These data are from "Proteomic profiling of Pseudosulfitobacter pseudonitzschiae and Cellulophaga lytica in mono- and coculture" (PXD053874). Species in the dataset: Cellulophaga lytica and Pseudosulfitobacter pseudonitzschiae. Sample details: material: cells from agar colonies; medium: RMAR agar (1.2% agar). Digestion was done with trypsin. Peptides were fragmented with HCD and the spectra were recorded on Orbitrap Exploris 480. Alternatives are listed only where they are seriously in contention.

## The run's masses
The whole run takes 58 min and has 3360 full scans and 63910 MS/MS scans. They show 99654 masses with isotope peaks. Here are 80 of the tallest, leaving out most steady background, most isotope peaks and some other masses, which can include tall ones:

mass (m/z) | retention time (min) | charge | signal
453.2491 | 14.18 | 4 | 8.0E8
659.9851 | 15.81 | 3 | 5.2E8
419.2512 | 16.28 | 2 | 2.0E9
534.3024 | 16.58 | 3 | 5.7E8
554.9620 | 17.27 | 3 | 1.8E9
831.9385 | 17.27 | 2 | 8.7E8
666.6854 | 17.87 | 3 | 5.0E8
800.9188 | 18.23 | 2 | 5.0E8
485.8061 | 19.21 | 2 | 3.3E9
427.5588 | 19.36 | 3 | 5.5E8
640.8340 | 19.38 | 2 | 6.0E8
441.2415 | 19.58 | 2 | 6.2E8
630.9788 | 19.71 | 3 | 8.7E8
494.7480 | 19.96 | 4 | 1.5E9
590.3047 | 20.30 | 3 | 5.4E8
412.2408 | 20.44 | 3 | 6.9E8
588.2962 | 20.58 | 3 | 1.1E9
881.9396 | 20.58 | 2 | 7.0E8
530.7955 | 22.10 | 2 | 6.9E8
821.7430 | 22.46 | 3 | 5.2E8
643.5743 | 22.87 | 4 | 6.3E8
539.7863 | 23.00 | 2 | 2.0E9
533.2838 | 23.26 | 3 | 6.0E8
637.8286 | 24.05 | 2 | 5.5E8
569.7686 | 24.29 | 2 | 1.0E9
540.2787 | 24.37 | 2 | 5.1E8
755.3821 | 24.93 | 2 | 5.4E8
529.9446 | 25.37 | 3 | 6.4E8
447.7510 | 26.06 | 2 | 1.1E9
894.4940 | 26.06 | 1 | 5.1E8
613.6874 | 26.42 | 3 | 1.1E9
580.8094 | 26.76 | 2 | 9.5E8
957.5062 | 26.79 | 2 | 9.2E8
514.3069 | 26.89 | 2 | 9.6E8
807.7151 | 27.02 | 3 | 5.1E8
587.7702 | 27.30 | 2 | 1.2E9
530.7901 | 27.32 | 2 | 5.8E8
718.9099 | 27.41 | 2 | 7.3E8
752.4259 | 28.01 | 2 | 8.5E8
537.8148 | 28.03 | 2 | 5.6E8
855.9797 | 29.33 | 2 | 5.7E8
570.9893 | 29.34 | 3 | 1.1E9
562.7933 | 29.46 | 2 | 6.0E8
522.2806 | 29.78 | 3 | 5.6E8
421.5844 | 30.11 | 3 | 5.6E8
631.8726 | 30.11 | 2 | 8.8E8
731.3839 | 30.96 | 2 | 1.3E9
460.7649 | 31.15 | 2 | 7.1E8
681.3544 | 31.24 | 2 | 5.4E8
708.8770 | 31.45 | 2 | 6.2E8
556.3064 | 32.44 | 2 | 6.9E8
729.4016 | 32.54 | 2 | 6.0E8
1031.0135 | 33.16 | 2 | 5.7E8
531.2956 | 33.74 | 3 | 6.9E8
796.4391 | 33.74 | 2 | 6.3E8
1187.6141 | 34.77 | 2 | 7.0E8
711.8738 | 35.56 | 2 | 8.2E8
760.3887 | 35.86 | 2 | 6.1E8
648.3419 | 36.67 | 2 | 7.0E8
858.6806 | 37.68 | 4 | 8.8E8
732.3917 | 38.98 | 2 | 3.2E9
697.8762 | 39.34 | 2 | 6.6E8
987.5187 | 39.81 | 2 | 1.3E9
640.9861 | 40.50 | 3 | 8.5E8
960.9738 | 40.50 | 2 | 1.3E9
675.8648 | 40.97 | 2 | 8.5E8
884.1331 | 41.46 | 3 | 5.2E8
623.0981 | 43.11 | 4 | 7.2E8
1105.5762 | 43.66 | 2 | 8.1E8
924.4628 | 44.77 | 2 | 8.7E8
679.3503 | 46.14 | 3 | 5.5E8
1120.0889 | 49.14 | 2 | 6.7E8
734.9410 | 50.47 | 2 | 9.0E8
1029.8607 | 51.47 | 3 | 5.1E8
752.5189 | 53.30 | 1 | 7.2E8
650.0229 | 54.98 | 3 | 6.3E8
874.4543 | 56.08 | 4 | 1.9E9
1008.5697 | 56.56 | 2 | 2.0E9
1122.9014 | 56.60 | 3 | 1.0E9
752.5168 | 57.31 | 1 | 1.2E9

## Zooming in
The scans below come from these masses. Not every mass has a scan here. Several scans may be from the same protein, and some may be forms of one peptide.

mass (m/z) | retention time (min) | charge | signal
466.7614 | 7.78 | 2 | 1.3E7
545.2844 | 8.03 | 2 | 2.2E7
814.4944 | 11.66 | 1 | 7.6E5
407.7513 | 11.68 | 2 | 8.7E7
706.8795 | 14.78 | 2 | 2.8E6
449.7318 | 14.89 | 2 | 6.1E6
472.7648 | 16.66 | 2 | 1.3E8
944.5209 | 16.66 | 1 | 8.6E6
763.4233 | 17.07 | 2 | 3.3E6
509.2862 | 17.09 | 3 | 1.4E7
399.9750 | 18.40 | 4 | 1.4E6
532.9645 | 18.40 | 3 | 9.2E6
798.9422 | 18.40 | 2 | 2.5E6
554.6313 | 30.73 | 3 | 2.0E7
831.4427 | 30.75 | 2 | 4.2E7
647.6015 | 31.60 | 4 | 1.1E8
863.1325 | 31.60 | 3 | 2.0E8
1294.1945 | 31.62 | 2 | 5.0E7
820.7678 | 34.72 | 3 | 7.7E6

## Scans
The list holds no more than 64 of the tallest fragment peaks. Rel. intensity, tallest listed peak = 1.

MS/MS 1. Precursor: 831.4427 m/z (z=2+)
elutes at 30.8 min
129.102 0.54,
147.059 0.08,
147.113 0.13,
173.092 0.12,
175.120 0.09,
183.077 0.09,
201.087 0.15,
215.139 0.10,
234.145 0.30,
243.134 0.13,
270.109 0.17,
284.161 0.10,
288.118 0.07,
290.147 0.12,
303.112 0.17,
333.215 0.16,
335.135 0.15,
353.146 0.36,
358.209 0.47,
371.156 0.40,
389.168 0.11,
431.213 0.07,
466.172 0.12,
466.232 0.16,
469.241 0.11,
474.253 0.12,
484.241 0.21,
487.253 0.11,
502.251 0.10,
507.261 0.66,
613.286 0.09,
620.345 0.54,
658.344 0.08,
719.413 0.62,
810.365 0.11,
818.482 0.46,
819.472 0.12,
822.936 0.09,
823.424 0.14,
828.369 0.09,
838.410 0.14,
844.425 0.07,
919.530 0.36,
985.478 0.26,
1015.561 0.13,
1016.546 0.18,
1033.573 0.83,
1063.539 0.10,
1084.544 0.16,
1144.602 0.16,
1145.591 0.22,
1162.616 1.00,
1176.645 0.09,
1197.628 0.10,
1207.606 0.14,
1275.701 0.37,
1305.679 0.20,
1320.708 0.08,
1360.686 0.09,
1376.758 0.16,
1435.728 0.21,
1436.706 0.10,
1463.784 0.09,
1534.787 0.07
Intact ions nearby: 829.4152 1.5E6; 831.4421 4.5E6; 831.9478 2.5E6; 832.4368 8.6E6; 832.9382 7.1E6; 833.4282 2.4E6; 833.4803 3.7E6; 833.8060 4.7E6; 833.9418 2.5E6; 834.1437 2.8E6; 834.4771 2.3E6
Peak identities:
y1-H2O 129.102
y1 147.113
y3 358.209
y4-H2O 469.241
y4 487.253
b6 658.344
prec-NH3++ 822.936
Call: KVDLSDSVFAIEPNK
Confidence in the match: good, 90%

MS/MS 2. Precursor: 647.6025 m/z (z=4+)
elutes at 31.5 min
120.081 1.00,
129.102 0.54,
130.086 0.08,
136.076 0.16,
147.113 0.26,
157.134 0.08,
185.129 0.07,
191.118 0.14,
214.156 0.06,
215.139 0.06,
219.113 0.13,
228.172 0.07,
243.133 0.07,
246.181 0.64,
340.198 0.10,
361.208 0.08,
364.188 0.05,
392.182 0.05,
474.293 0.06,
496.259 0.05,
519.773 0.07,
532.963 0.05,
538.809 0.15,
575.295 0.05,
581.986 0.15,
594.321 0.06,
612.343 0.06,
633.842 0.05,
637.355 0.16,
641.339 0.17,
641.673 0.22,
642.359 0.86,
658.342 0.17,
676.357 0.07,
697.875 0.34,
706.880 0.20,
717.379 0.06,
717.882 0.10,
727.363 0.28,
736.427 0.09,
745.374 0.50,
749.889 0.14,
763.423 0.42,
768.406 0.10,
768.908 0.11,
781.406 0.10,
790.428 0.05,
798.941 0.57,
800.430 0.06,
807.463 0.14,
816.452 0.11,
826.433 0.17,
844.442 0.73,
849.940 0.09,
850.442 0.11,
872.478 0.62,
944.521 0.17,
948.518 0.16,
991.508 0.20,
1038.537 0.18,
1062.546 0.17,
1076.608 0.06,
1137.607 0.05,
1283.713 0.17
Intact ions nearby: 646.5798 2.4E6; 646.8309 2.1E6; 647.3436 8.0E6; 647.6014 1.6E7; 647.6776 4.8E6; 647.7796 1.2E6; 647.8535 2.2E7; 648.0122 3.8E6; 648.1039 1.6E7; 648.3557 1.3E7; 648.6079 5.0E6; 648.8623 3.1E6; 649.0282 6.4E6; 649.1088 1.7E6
Relative to scan 1, this peptide measures about 925.51 Da heavier. Recurring here: scan 1's b6 and y1. Moved by the same mass: scan 1's y3 to 1283.713 (y11 here).
Peak identities:
immonium F 120.081
y1-H2O 129.102
y1-NH3 130.086
immonium Y 136.076
y1 147.113
internal AI-CO 157.134
internal AI 185.129
internal FA-CO 191.118
internal IE-CO 215.139
internal FA 219.113
b2 228.172
internal IE 243.133
y2 246.181
internal PNK 340.198
y3 361.208
b7-H2O++ 364.188
internal YLD 392.182
y4 474.293
b9++ 496.259
y14+++ 532.963
y15+++ 581.986
y11-NH3++ 633.842
y5 637.355
y11++ 642.359
b6 658.342
y12-H2O++ 697.875
y12++ 706.880
a7 717.379
b7-H2O 727.363
y6 736.427
b7 745.374
y13++ 763.423
b21+++ 781.406
y7-NH3 790.428
y14++ 798.941
y7 807.463
a8 816.452
b8-H2O 826.433
b8 844.442
y15++ 872.478
y8 944.521
b9 991.508
b10 1062.546
y11 1283.713
Call: KVDLSDSVFAIEPNKHAVYLDVK
Confidence in the match: firm, 99%

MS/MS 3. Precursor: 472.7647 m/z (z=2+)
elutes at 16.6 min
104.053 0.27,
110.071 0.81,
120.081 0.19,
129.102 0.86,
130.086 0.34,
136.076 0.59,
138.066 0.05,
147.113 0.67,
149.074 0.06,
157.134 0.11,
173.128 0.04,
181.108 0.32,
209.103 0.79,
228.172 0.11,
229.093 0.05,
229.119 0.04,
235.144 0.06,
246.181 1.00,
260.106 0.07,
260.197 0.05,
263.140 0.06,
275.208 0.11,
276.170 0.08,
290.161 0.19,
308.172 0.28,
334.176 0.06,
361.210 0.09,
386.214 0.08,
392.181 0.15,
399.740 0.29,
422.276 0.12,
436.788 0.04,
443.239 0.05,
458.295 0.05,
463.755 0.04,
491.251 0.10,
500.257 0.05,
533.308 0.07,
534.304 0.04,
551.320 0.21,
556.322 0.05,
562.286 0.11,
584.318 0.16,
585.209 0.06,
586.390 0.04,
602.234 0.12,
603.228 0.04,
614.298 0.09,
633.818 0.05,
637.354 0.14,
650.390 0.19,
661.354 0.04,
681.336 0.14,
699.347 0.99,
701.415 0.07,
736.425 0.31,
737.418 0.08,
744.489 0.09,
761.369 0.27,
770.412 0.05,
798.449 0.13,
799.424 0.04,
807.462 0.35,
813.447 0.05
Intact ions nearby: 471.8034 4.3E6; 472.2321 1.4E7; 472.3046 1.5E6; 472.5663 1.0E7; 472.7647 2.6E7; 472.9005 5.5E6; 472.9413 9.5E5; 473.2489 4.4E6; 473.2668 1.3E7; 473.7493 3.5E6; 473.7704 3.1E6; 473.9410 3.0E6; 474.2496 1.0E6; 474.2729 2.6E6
Compared with scan 2, the neutral mass is about 1642.87 Da lighter. Shared peaks include scan 2's y1, y2, y3, y5, y6 and y7.
Peak identities:
immonium H 110.071
y1-H2O 129.102
y1-NH3 130.086
immonium Y 136.076
y1 147.113
a2 181.108
b2 209.103
y2-H2O 228.172
internal LD 229.119
internal VY-CO 235.144
y2 246.181
internal VY 263.140
b3-H2O 290.161
b3 308.172
internal AVY 334.176
y3 361.210
internal YLD 392.181
prec-H2O++ 463.755
internal VYLD 491.251
a5 556.322
b5 584.318
y5 637.354
b6-H2O 681.336
b6 699.347
y6 736.425
y7 807.462
Call: HAVYLDVK
Confidence in the match: firm, 99%
Another precursor seems to contribute: MQNNNYVEFKK/3 at m/z 472.23, with b2 260.106, y2 275.208, y3 422.276, y4 551.320, b5 602.234, y5 650.390, y6 813.447

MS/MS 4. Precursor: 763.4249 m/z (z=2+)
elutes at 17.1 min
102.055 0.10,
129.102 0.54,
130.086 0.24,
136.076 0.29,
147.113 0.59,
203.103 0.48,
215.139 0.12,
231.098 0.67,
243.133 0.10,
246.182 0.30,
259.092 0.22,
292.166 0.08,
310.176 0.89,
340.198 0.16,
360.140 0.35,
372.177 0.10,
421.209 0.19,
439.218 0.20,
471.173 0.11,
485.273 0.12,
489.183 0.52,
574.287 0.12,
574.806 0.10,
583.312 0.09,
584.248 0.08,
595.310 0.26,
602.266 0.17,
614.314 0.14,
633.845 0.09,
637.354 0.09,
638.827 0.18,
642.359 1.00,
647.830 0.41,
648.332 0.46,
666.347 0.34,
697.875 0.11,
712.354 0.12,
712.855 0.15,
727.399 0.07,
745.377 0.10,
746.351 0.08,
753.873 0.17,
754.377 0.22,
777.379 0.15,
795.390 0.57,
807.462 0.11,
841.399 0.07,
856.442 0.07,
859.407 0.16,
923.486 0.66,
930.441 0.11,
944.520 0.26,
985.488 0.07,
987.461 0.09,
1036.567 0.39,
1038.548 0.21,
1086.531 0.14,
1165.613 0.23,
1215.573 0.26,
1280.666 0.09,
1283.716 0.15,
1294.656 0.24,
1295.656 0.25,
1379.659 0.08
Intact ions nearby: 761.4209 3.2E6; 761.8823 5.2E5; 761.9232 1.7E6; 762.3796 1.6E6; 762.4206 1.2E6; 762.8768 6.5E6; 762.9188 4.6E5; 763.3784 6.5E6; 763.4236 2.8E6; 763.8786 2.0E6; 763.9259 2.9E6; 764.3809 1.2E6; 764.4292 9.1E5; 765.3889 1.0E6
Compared with scan 3, the neutral mass is about 581.32 Da heavier. The peaks in common include that scan's y1, y2, y5 and y7. Shifted by that mass: that scan's b6 to 1280.666 (b11 here).
Peak identities:
immonium E 102.055
y1-H2O 129.102
y1-NH3 130.086
immonium Y 136.076
y1 147.113
a2 215.139
b2 243.133
y2 246.182
internal PNK 340.198
b10-NH3++ 574.806
y11-NH3++ 633.845
y5 637.354
y11++ 642.359
y12-H2O++ 697.875
y7 807.462
y8 944.520
b11 1280.666
y11 1283.716
Call: IEPNKHAVYLDVK
Confidence in the match: firm, 99%

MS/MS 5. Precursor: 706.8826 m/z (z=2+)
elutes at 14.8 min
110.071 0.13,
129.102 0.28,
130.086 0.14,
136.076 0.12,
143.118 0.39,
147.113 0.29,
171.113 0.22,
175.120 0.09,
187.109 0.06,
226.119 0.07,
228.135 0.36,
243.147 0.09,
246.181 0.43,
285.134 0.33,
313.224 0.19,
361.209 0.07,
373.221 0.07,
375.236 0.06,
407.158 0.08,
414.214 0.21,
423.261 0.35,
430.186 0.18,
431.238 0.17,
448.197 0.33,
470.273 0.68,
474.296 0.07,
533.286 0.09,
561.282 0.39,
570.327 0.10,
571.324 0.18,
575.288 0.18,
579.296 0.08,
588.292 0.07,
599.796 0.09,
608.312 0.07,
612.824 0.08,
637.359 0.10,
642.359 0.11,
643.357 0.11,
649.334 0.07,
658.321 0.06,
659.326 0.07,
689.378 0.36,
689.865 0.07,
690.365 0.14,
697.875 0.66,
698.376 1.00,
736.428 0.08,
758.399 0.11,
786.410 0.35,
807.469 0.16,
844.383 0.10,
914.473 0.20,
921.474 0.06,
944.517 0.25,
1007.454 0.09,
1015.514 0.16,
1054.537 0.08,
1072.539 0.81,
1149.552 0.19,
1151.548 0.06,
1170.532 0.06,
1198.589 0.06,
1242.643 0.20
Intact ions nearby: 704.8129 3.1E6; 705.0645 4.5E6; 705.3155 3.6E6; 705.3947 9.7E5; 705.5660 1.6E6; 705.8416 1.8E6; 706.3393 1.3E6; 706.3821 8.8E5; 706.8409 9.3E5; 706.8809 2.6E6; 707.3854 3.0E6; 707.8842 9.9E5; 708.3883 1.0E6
Compared with scan 4, the neutral mass is about 113.08 Da lighter. The peaks in common include that scan's y1, y2, y5, y7, y8 and y11++.
Peak identities:
immonium H 110.071
y1-H2O 129.102
y1-NH3 130.086
immonium Y 136.076
y1 147.113
y2 246.181
y3 361.209
y4 474.296
b10-H2O++ 575.288
b5-H2O 588.292
y5 637.359
y11++ 642.359
b6-H2O 659.326
prec-H2O++ 697.875
prec-NH3++ 698.376
y6 736.428
b7-H2O 758.399
y7 807.469
b8-H2O 921.474
y8 944.517
b10-H2O 1149.552
Call: EPNKHAVYLDVK
Confidence in the match: firm, 99%

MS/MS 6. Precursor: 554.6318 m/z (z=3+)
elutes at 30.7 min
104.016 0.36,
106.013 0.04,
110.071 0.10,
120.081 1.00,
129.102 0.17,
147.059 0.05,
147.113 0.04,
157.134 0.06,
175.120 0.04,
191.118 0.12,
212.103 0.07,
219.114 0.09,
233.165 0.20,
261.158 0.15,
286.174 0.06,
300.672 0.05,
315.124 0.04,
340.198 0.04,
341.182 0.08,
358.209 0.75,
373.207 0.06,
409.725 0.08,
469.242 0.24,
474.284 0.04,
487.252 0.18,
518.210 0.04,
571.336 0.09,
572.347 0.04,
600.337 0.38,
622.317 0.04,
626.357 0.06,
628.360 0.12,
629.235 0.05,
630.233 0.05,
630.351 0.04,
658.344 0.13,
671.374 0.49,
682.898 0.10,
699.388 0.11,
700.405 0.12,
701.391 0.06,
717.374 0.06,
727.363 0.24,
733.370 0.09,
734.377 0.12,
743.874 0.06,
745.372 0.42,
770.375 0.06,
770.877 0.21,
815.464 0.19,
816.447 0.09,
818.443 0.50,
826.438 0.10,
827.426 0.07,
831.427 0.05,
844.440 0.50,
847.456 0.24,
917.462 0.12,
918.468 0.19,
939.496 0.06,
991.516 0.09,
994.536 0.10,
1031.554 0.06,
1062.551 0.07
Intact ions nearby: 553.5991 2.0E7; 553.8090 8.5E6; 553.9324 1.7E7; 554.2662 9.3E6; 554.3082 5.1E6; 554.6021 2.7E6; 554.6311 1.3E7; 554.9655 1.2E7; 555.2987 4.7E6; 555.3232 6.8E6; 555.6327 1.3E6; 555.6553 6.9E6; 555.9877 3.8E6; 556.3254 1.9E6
Same neutral mass as scan 1, at another charge and at about the same time. Recurring here: scan 1's b6, y1, y3 and y4.
Peak identities:
immonium F 120.081
y1-H2O 129.102
y1 147.113
internal FA-CO 191.118
internal PN 212.103
internal FA 219.114
y2 261.158
y5++ 300.672
y3-H2O 340.198
y3-NH3 341.182
y3 358.209
y7++ 409.725
y4-H2O 469.242
y4 487.252
y5 600.337
a6 630.351
b6 658.344
y6 671.374
b7-H2O 727.363
b7 745.372
a8 816.447
y7 818.443
b8-H2O 826.438
b8 844.440
b9 991.516
b10 1062.551
Call: KVDLSDSVFAIEPNK
Confidence in the match: firm, 99%

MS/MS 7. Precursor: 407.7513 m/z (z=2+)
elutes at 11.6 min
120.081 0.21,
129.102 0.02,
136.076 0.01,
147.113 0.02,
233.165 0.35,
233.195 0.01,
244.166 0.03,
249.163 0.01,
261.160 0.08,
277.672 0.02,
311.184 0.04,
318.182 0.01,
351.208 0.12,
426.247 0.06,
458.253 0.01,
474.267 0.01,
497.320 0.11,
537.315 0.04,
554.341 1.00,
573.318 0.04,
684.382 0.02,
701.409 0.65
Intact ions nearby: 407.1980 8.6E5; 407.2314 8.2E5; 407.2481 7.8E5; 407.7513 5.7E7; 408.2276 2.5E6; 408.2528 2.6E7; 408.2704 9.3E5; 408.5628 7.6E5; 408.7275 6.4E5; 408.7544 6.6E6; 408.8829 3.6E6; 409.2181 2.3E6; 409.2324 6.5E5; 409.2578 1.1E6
Peak identities:
immonium F 120.081
y1-H2O 129.102
y1 147.113
a2 233.165
y2 244.166
y4++ 249.163
b2 261.160
y5++ 277.672
internal GPR 311.184
b3 318.182
y6++ 351.208
internal FGPR 458.253
y4 497.320
y5-NH3 537.315
y5 554.341
y6-NH3 684.382
y6 701.409
Call: IFGPRPK
Confidence in the match: firm, 99%

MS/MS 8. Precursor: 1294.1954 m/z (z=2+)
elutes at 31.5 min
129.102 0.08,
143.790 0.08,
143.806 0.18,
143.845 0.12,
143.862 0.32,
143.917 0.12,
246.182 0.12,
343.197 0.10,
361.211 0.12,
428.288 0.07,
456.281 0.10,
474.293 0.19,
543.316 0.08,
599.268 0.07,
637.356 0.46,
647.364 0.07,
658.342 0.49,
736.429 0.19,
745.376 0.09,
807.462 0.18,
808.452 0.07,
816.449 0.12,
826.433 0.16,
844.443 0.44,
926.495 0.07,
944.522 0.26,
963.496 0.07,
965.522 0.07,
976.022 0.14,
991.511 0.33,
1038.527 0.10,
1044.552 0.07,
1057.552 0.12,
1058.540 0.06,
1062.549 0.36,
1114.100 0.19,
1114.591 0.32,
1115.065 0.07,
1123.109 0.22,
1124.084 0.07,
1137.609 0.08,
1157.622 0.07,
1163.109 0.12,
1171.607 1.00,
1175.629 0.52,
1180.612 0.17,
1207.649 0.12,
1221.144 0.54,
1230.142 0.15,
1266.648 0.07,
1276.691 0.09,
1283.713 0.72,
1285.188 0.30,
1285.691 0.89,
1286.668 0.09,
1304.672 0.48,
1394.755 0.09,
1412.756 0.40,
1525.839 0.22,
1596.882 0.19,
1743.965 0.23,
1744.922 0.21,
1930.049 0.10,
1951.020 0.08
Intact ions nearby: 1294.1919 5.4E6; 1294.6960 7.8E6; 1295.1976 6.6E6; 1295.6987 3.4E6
The same neutral mass as scan 2, in a different charge state and at about the same time. Shared peaks include scan 2's y2, y3, y4, y5, y6, y7, y8 and y11.
Peak identities:
y1-H2O 129.102
y2 246.182
b3 343.197
y3 361.211
a4 428.288
b4 456.281
y4 474.293
b5 543.316
y5 637.356
internal PNKHAV 647.364
b6 658.342
y6 736.429
b7 745.376
y7 807.462
a8 816.449
b8-H2O 826.433
b8 844.443
b17++ 926.495
y8 944.522
y17++ 965.522
b18++ 976.022
b9 991.511
b10-H2O 1044.552
b19++ 1057.552
b10 1062.549
b20++ 1114.100
y20-NH3++ 1114.591
y20++ 1123.109
b11-H2O 1157.622
b21-NH3++ 1163.109
b21++ 1171.607
b11 1175.629
y21++ 1180.612
b22++ 1221.144
y22++ 1230.142
y11 1283.713
prec-H2O++ 1285.188
prec-NH3++ 1285.691
b12-H2O 1286.668
b12 1304.672
y12-H2O 1394.755
y12 1412.756
y13 1525.839
y14 1596.882
y15 1743.965
y17 1930.049
b18 1951.020
Call: KVDLSDSVFAIEPNKHAVYLDVK
Confidence in the match: firm, 99%

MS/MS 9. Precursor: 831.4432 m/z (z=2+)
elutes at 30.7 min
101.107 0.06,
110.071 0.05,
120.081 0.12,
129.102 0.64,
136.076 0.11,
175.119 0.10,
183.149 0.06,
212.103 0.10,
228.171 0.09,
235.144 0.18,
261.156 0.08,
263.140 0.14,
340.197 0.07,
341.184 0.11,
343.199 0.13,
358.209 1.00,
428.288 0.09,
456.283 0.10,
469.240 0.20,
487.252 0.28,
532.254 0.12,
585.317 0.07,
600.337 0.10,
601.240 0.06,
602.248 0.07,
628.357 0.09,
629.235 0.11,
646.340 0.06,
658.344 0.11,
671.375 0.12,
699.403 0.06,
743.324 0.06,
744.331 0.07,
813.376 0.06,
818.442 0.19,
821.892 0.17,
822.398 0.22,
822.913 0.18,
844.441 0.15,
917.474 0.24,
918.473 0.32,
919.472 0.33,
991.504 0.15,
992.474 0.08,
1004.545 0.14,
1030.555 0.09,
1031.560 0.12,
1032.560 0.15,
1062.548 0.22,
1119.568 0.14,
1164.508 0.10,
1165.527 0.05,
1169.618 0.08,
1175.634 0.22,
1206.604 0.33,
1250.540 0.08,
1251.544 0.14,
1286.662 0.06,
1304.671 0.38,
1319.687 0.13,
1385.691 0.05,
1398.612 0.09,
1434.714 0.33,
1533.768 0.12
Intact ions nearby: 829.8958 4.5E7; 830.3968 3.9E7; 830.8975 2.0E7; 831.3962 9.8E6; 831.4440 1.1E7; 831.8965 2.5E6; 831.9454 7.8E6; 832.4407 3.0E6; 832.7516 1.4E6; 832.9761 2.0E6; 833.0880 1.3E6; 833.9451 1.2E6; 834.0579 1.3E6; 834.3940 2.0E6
Same precursor as scan 1 and at about the same time. The peaks in common include that scan's b6, y3 and y4.
Peak identities:
a1 101.107
immonium F 120.081
y1-H2O 129.102
internal PN 212.103
b2 228.171
y2 261.156
y3-H2O 340.197
y3-NH3 341.184
b3 343.199
y3 358.209
a4 428.288
b4 456.283
y4-H2O 469.240
y4 487.252
y5 600.337
b6 658.344
y6 671.375
y7 818.442
b8 844.441
b9 991.504
y9 1004.545
b10 1062.548
y10 1119.568
b11 1175.634
y11 1206.604
b12-H2O 1286.662
b12 1304.671
y12 1319.687
y13 1434.714
y14 1533.768
Call: KVDLSDSVFAIEPNK
Confidence in the match: firm, 99%

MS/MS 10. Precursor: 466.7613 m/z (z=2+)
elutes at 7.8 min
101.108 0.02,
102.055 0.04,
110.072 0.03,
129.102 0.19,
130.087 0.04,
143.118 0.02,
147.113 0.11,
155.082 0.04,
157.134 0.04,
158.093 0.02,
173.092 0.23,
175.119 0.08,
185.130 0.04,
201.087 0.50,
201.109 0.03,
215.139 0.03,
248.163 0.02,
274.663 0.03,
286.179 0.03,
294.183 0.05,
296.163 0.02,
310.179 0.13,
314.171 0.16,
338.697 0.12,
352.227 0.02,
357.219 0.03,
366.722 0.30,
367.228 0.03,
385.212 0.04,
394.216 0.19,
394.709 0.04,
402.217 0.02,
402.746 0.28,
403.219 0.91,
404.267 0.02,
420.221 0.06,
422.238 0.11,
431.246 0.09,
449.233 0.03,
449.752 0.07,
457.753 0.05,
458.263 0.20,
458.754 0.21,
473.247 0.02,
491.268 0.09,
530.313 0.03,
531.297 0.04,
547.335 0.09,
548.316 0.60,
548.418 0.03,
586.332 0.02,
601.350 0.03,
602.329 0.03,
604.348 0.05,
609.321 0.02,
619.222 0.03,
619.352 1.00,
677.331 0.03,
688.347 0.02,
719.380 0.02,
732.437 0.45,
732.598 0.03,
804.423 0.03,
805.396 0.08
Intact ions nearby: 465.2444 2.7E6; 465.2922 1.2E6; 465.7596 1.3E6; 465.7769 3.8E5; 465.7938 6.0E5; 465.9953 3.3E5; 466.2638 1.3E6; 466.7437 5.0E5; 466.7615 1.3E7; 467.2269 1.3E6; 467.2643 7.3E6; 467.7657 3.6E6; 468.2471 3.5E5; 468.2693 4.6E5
Peak identities:
immonium K 101.108
immonium E 102.055
y1-H2O 129.102
y1-NH3 130.087
y1 147.113
internal IA-CO 157.134
a2 173.092
internal IA 185.130
b2 201.087
y5++ 274.663
a3 286.179
b3-H2O 296.163
y6++ 310.179
b3 314.171
y7++ 366.722
b4 385.212
y3 404.267
y8-H2O++ 422.238
y8++ 431.246
prec-H2O++ 457.753
y5 548.316
y6-NH3 602.329
y6 619.352
y7 732.437
Call: AEIAGSTRK
Confidence in the match: firm, 99%

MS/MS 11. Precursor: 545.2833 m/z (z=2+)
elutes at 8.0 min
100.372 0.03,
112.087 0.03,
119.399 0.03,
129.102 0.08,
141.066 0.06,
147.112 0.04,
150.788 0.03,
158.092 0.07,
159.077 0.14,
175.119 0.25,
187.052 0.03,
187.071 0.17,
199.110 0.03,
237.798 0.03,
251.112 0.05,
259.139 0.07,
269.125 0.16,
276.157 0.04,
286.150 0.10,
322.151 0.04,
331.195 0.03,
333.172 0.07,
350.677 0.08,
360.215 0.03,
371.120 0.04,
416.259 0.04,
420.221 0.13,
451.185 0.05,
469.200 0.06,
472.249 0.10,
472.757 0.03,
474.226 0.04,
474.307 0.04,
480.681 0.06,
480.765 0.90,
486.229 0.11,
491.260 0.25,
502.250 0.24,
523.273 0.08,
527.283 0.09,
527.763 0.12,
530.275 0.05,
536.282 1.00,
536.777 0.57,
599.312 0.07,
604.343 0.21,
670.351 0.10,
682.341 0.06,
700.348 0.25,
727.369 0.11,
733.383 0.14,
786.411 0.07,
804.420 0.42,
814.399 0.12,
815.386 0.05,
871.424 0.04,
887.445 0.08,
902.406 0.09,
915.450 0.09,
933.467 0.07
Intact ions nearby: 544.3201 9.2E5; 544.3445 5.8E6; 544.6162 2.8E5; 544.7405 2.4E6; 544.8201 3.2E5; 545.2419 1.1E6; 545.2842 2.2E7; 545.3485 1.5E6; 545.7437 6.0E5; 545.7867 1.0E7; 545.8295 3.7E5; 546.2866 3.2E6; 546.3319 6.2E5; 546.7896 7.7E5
Peak identities:
immonium R-NH3 112.087
y1-NH3 158.092
y1 175.119
y2-NH3 259.139
b2-NH3 269.125
b2 286.150
y4 420.221
b4-NH3 469.200
y9-NH3++ 472.249
y5-NH3 474.226
y9++ 480.765
b4 486.229
y5 491.260
prec-H2O++ 536.282
prec-NH3++ 536.777
b5 599.312
y6 604.343
b6 670.351
b7 727.369
y7 733.383
y8-H2O 786.411
y8 804.420
b8 814.399
b9 915.450
Call: ERAEIAGSTR
Confidence in the match: good, 90%

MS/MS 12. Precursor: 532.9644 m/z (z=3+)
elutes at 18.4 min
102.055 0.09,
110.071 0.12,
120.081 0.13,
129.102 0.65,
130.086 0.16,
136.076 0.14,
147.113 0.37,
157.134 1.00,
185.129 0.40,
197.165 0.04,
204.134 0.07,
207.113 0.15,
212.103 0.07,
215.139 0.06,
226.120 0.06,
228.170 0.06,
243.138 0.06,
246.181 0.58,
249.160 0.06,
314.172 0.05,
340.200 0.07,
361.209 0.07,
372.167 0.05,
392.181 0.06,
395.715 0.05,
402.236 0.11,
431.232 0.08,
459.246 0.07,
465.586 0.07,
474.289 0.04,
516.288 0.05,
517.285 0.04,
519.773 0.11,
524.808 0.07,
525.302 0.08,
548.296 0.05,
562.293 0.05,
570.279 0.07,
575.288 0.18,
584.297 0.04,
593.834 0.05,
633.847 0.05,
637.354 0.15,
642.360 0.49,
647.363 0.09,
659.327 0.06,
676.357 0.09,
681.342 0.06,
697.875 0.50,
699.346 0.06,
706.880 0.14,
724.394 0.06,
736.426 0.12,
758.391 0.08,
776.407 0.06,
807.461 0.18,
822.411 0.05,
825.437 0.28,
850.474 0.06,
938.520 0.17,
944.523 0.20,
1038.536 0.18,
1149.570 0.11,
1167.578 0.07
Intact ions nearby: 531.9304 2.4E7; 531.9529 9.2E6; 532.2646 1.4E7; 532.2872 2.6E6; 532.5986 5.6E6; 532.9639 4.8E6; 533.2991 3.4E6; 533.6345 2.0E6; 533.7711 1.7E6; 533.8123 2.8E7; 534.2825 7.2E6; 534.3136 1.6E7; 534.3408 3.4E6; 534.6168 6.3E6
Relative to scan 4, this peptide measures about 71.04 Da heavier. Shared peaks include that scan's y1, y2, y5, y7, y8 and y11++. Moved by the same mass: scan 4's b2 to 314.172 (b3 here).
Peak identities:
immonium E 102.055
immonium H 110.071
y1-H2O 129.102
y1-NH3 130.086
immonium Y 136.076
y1 147.113
a2 157.134
b2 185.129
internal PN 212.103
y2-H2O 228.170
y2 246.181
b3 314.172
internal PNK 340.200
y3 361.209
internal YLD 392.181
b7++ 395.715
b8++ 431.232
y4 474.289
internal PNKHA 548.296
b10++ 562.293
y10++ 593.834
y11-NH3++ 633.847
y5 637.354
y11++ 642.360
internal PNKHAV 647.363
b12++ 676.357
y12-H2O++ 697.875
y12++ 706.880
y6 736.426
y7 807.461
y8 944.523
Call: AIEPNKHAVYLDVK
Confidence in the match: firm, 99%

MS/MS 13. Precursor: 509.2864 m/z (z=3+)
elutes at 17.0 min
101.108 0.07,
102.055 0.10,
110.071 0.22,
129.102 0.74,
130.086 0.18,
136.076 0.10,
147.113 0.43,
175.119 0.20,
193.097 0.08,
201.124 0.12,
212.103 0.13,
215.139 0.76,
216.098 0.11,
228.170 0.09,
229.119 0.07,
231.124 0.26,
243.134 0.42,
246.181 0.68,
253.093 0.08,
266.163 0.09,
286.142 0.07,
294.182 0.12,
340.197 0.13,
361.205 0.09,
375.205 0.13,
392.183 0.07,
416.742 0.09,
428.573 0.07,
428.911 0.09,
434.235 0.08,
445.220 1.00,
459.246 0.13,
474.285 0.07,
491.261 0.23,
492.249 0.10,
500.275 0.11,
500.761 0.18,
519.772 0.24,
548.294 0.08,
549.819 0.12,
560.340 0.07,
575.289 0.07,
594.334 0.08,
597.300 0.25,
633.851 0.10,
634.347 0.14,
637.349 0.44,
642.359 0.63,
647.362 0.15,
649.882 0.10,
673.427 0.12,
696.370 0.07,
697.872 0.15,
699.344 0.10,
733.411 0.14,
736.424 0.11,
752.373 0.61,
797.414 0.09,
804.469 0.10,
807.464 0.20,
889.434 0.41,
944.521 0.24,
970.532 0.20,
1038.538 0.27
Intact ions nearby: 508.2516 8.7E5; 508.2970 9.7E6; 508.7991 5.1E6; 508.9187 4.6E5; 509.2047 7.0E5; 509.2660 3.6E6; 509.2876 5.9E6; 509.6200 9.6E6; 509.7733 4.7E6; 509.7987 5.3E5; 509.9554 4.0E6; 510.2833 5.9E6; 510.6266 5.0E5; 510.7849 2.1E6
Same neutral mass as scan 4, at another charge and at about the same time. Shared peaks include that scan's b2, y1, y2, y5, y7, y8 and y11++.
Peak identities:
immonium K 101.108
immonium E 102.055
immonium H 110.071
y1-H2O 129.102
y1-NH3 130.086
immonium Y 136.076
y1 147.113
a2 215.139
y2-H2O 228.170
b2 243.134
y2 246.181
internal PNK 340.197
y3 361.205
internal YLD 392.183
y11+++ 428.573
y11+++ isotope 428.911
internal PNKHA 548.294
y11-NH3++ 633.851
y11-NH3++ isotope 634.347
y5 637.349
y11++ 642.359
internal PNKHAV 647.362
y12-H2O++ 697.872
y6 736.424
y7 807.464
y8 944.521
Call: IEPNKHAVYLDVK
Confidence in the match: firm, 99%

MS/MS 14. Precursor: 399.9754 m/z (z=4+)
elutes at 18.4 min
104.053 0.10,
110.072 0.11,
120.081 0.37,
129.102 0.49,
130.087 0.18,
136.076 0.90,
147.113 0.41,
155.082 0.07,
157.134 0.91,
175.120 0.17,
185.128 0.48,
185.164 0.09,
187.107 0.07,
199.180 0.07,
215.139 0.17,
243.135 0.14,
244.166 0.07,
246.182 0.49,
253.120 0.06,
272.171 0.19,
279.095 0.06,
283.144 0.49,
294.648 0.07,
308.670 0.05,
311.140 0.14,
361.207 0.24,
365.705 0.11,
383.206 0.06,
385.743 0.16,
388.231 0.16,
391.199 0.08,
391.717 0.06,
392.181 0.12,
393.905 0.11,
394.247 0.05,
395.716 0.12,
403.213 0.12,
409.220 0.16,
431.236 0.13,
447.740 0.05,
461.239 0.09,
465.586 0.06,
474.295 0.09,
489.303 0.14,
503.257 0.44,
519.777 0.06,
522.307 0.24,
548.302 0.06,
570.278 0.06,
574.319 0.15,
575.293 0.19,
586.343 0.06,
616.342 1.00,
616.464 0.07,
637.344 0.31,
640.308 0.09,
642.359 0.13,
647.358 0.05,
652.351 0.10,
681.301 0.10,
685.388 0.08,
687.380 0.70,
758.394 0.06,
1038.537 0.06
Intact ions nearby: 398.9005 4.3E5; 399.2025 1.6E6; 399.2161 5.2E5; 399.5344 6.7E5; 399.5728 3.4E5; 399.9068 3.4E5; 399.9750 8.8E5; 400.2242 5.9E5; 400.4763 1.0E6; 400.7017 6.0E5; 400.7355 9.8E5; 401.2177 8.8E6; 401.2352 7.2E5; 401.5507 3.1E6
The same neutral mass as scan 12, at another charge and at about the same time. Shared peaks include that scan's b2, b7++, b8++, y1, y2, y3, y4 and y11++.
Peak identities:
immonium H 110.072
y1-H2O 129.102
y1-NH3 130.087
immonium Y 136.076
y1 147.113
a2 157.134
b2 185.128
y2 246.182
y3 361.207
internal YLD 392.181
b7++ 395.716
b8++ 431.236
y4 474.295
y11++ 642.359
internal PNKHAV 647.358
Call: AIEPNKHAVYLDVK
Confidence in the match: firm, 99%

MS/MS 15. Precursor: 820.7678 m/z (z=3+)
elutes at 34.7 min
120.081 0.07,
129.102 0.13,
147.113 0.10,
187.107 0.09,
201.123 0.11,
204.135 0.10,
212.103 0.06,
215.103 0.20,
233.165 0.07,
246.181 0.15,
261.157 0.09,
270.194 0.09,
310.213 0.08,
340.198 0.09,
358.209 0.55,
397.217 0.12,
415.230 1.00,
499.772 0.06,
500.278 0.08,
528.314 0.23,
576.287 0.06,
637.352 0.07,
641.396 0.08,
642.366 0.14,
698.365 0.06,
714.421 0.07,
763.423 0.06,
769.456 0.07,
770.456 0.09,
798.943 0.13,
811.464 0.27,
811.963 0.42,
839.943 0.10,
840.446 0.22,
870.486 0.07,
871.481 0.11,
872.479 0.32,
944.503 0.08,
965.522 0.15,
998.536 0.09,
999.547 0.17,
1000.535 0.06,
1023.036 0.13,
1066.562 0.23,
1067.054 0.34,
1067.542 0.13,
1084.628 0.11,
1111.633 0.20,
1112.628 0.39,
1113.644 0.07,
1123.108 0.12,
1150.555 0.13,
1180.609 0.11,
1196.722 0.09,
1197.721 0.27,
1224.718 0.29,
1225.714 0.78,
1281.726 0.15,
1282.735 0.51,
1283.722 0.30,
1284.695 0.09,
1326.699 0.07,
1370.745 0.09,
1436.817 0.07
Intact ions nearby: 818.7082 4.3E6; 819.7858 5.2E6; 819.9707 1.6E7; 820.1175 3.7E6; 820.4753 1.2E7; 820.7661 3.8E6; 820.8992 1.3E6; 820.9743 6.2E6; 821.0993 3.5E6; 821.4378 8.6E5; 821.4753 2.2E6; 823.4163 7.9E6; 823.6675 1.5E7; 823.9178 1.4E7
Peak identities:
immonium F 120.081
y1-H2O 129.102
y1 147.113
a2 187.107
b2 215.103
y2 246.181
internal PNK 340.198
y5 637.352
y11++ 642.366
y12-NH3++ 698.365
y13++ 763.423
y14++ 798.943
y15++ 872.479
y8 944.503
y17++ 965.522
y18++ 1023.036
y19++ 1066.562
y20++ 1123.108
y21++ 1180.609
y11 1283.722
Call: VDLSDSVFAIEPNKHAVYLDVK via the M+1 peak
Confidence in the match: firm, 99%

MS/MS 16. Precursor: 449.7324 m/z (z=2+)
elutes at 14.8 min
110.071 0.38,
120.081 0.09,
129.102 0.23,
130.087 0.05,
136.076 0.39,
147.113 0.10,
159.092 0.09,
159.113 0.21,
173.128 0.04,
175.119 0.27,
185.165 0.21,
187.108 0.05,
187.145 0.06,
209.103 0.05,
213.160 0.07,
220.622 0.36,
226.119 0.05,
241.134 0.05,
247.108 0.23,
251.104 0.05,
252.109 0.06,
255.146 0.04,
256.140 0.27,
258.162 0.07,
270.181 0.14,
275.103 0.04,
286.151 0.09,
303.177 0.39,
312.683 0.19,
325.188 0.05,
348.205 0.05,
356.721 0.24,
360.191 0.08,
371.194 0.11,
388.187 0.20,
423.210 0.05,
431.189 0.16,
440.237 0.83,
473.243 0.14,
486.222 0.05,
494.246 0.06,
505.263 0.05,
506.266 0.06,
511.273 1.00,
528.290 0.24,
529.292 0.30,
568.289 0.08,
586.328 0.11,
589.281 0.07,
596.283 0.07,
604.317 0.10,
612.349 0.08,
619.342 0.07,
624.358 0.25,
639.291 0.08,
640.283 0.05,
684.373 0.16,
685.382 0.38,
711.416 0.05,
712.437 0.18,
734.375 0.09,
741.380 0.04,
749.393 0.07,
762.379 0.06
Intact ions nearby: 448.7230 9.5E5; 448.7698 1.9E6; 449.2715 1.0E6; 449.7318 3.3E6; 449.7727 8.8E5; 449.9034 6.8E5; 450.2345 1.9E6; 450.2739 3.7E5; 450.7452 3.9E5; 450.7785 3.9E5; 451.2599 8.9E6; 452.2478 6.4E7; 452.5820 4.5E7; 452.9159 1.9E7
Peak identities:
immonium H 110.071
immonium Y 136.076
y1 175.119
internal AH 209.103
a2 247.108
y4++ 256.140
b2 275.103
y2-NH3 286.151
y2 303.177
y5++ 312.683
a3 360.191
b3 388.187
y3-NH3 423.210
y3 440.237
y4-NH3 494.246
y4 511.273
a5 568.289
b5 596.283
y5 624.358
Call: [-17.0265]-QYLAHQR
Confidence in the match: firm, 99%
Another precursor seems to contribute: NHPHLYLGGSPR/3 at m/z 449.90, with b2 252.109, y5 473.243, b4 486.222, y6 586.328, y7 749.393

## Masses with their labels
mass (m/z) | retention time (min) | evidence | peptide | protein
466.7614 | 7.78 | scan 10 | AEIAGSTRK | rplD
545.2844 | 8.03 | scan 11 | ERAEIAGSTR | rplD
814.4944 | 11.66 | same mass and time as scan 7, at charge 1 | IFGPRPK | rplD
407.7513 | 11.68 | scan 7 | IFGPRPK | rplD
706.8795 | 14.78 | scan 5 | EPNKHAVYLDVK | rplD
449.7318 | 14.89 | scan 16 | [-17.0265]-QYLAHQR | rplD
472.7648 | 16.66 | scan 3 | HAVYLDVK | rplD
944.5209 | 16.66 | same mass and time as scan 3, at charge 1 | HAVYLDVK | rplD
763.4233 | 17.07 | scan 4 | IEPNKHAVYLDVK | rplD
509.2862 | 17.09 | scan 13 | IEPNKHAVYLDVK | rplD
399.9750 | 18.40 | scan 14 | AIEPNKHAVYLDVK | rplD
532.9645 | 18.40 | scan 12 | AIEPNKHAVYLDVK | rplD
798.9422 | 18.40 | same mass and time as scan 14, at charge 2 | AIEPNKHAVYLDVK | rplD
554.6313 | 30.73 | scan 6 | KVDLSDSVFAIEPNK | rplD
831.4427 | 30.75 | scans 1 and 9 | KVDLSDSVFAIEPNK | rplD
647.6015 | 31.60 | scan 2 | KVDLSDSVFAIEPNKHAVYLDVK | rplD
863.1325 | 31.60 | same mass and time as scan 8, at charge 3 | KVDLSDSVFAIEPNKHAVYLDVK | rplD
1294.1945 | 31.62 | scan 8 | KVDLSDSVFAIEPNKHAVYLDVK | rplD
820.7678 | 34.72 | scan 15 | VDLSDSVFAIEPNKHAVYLDVK via the M+1 peak | rplD

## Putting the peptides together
- Scans 1, 2, 3, 4, 5, 6, 7, 8, 9, 10, 11, 12, 13, 14, 15 and 16: 11 peptides of Large ribosomal subunit protein uL4 (rplD, F0REZ3). These scans cover residues 16-45, 53-63 and 89-95 of its 209 residues.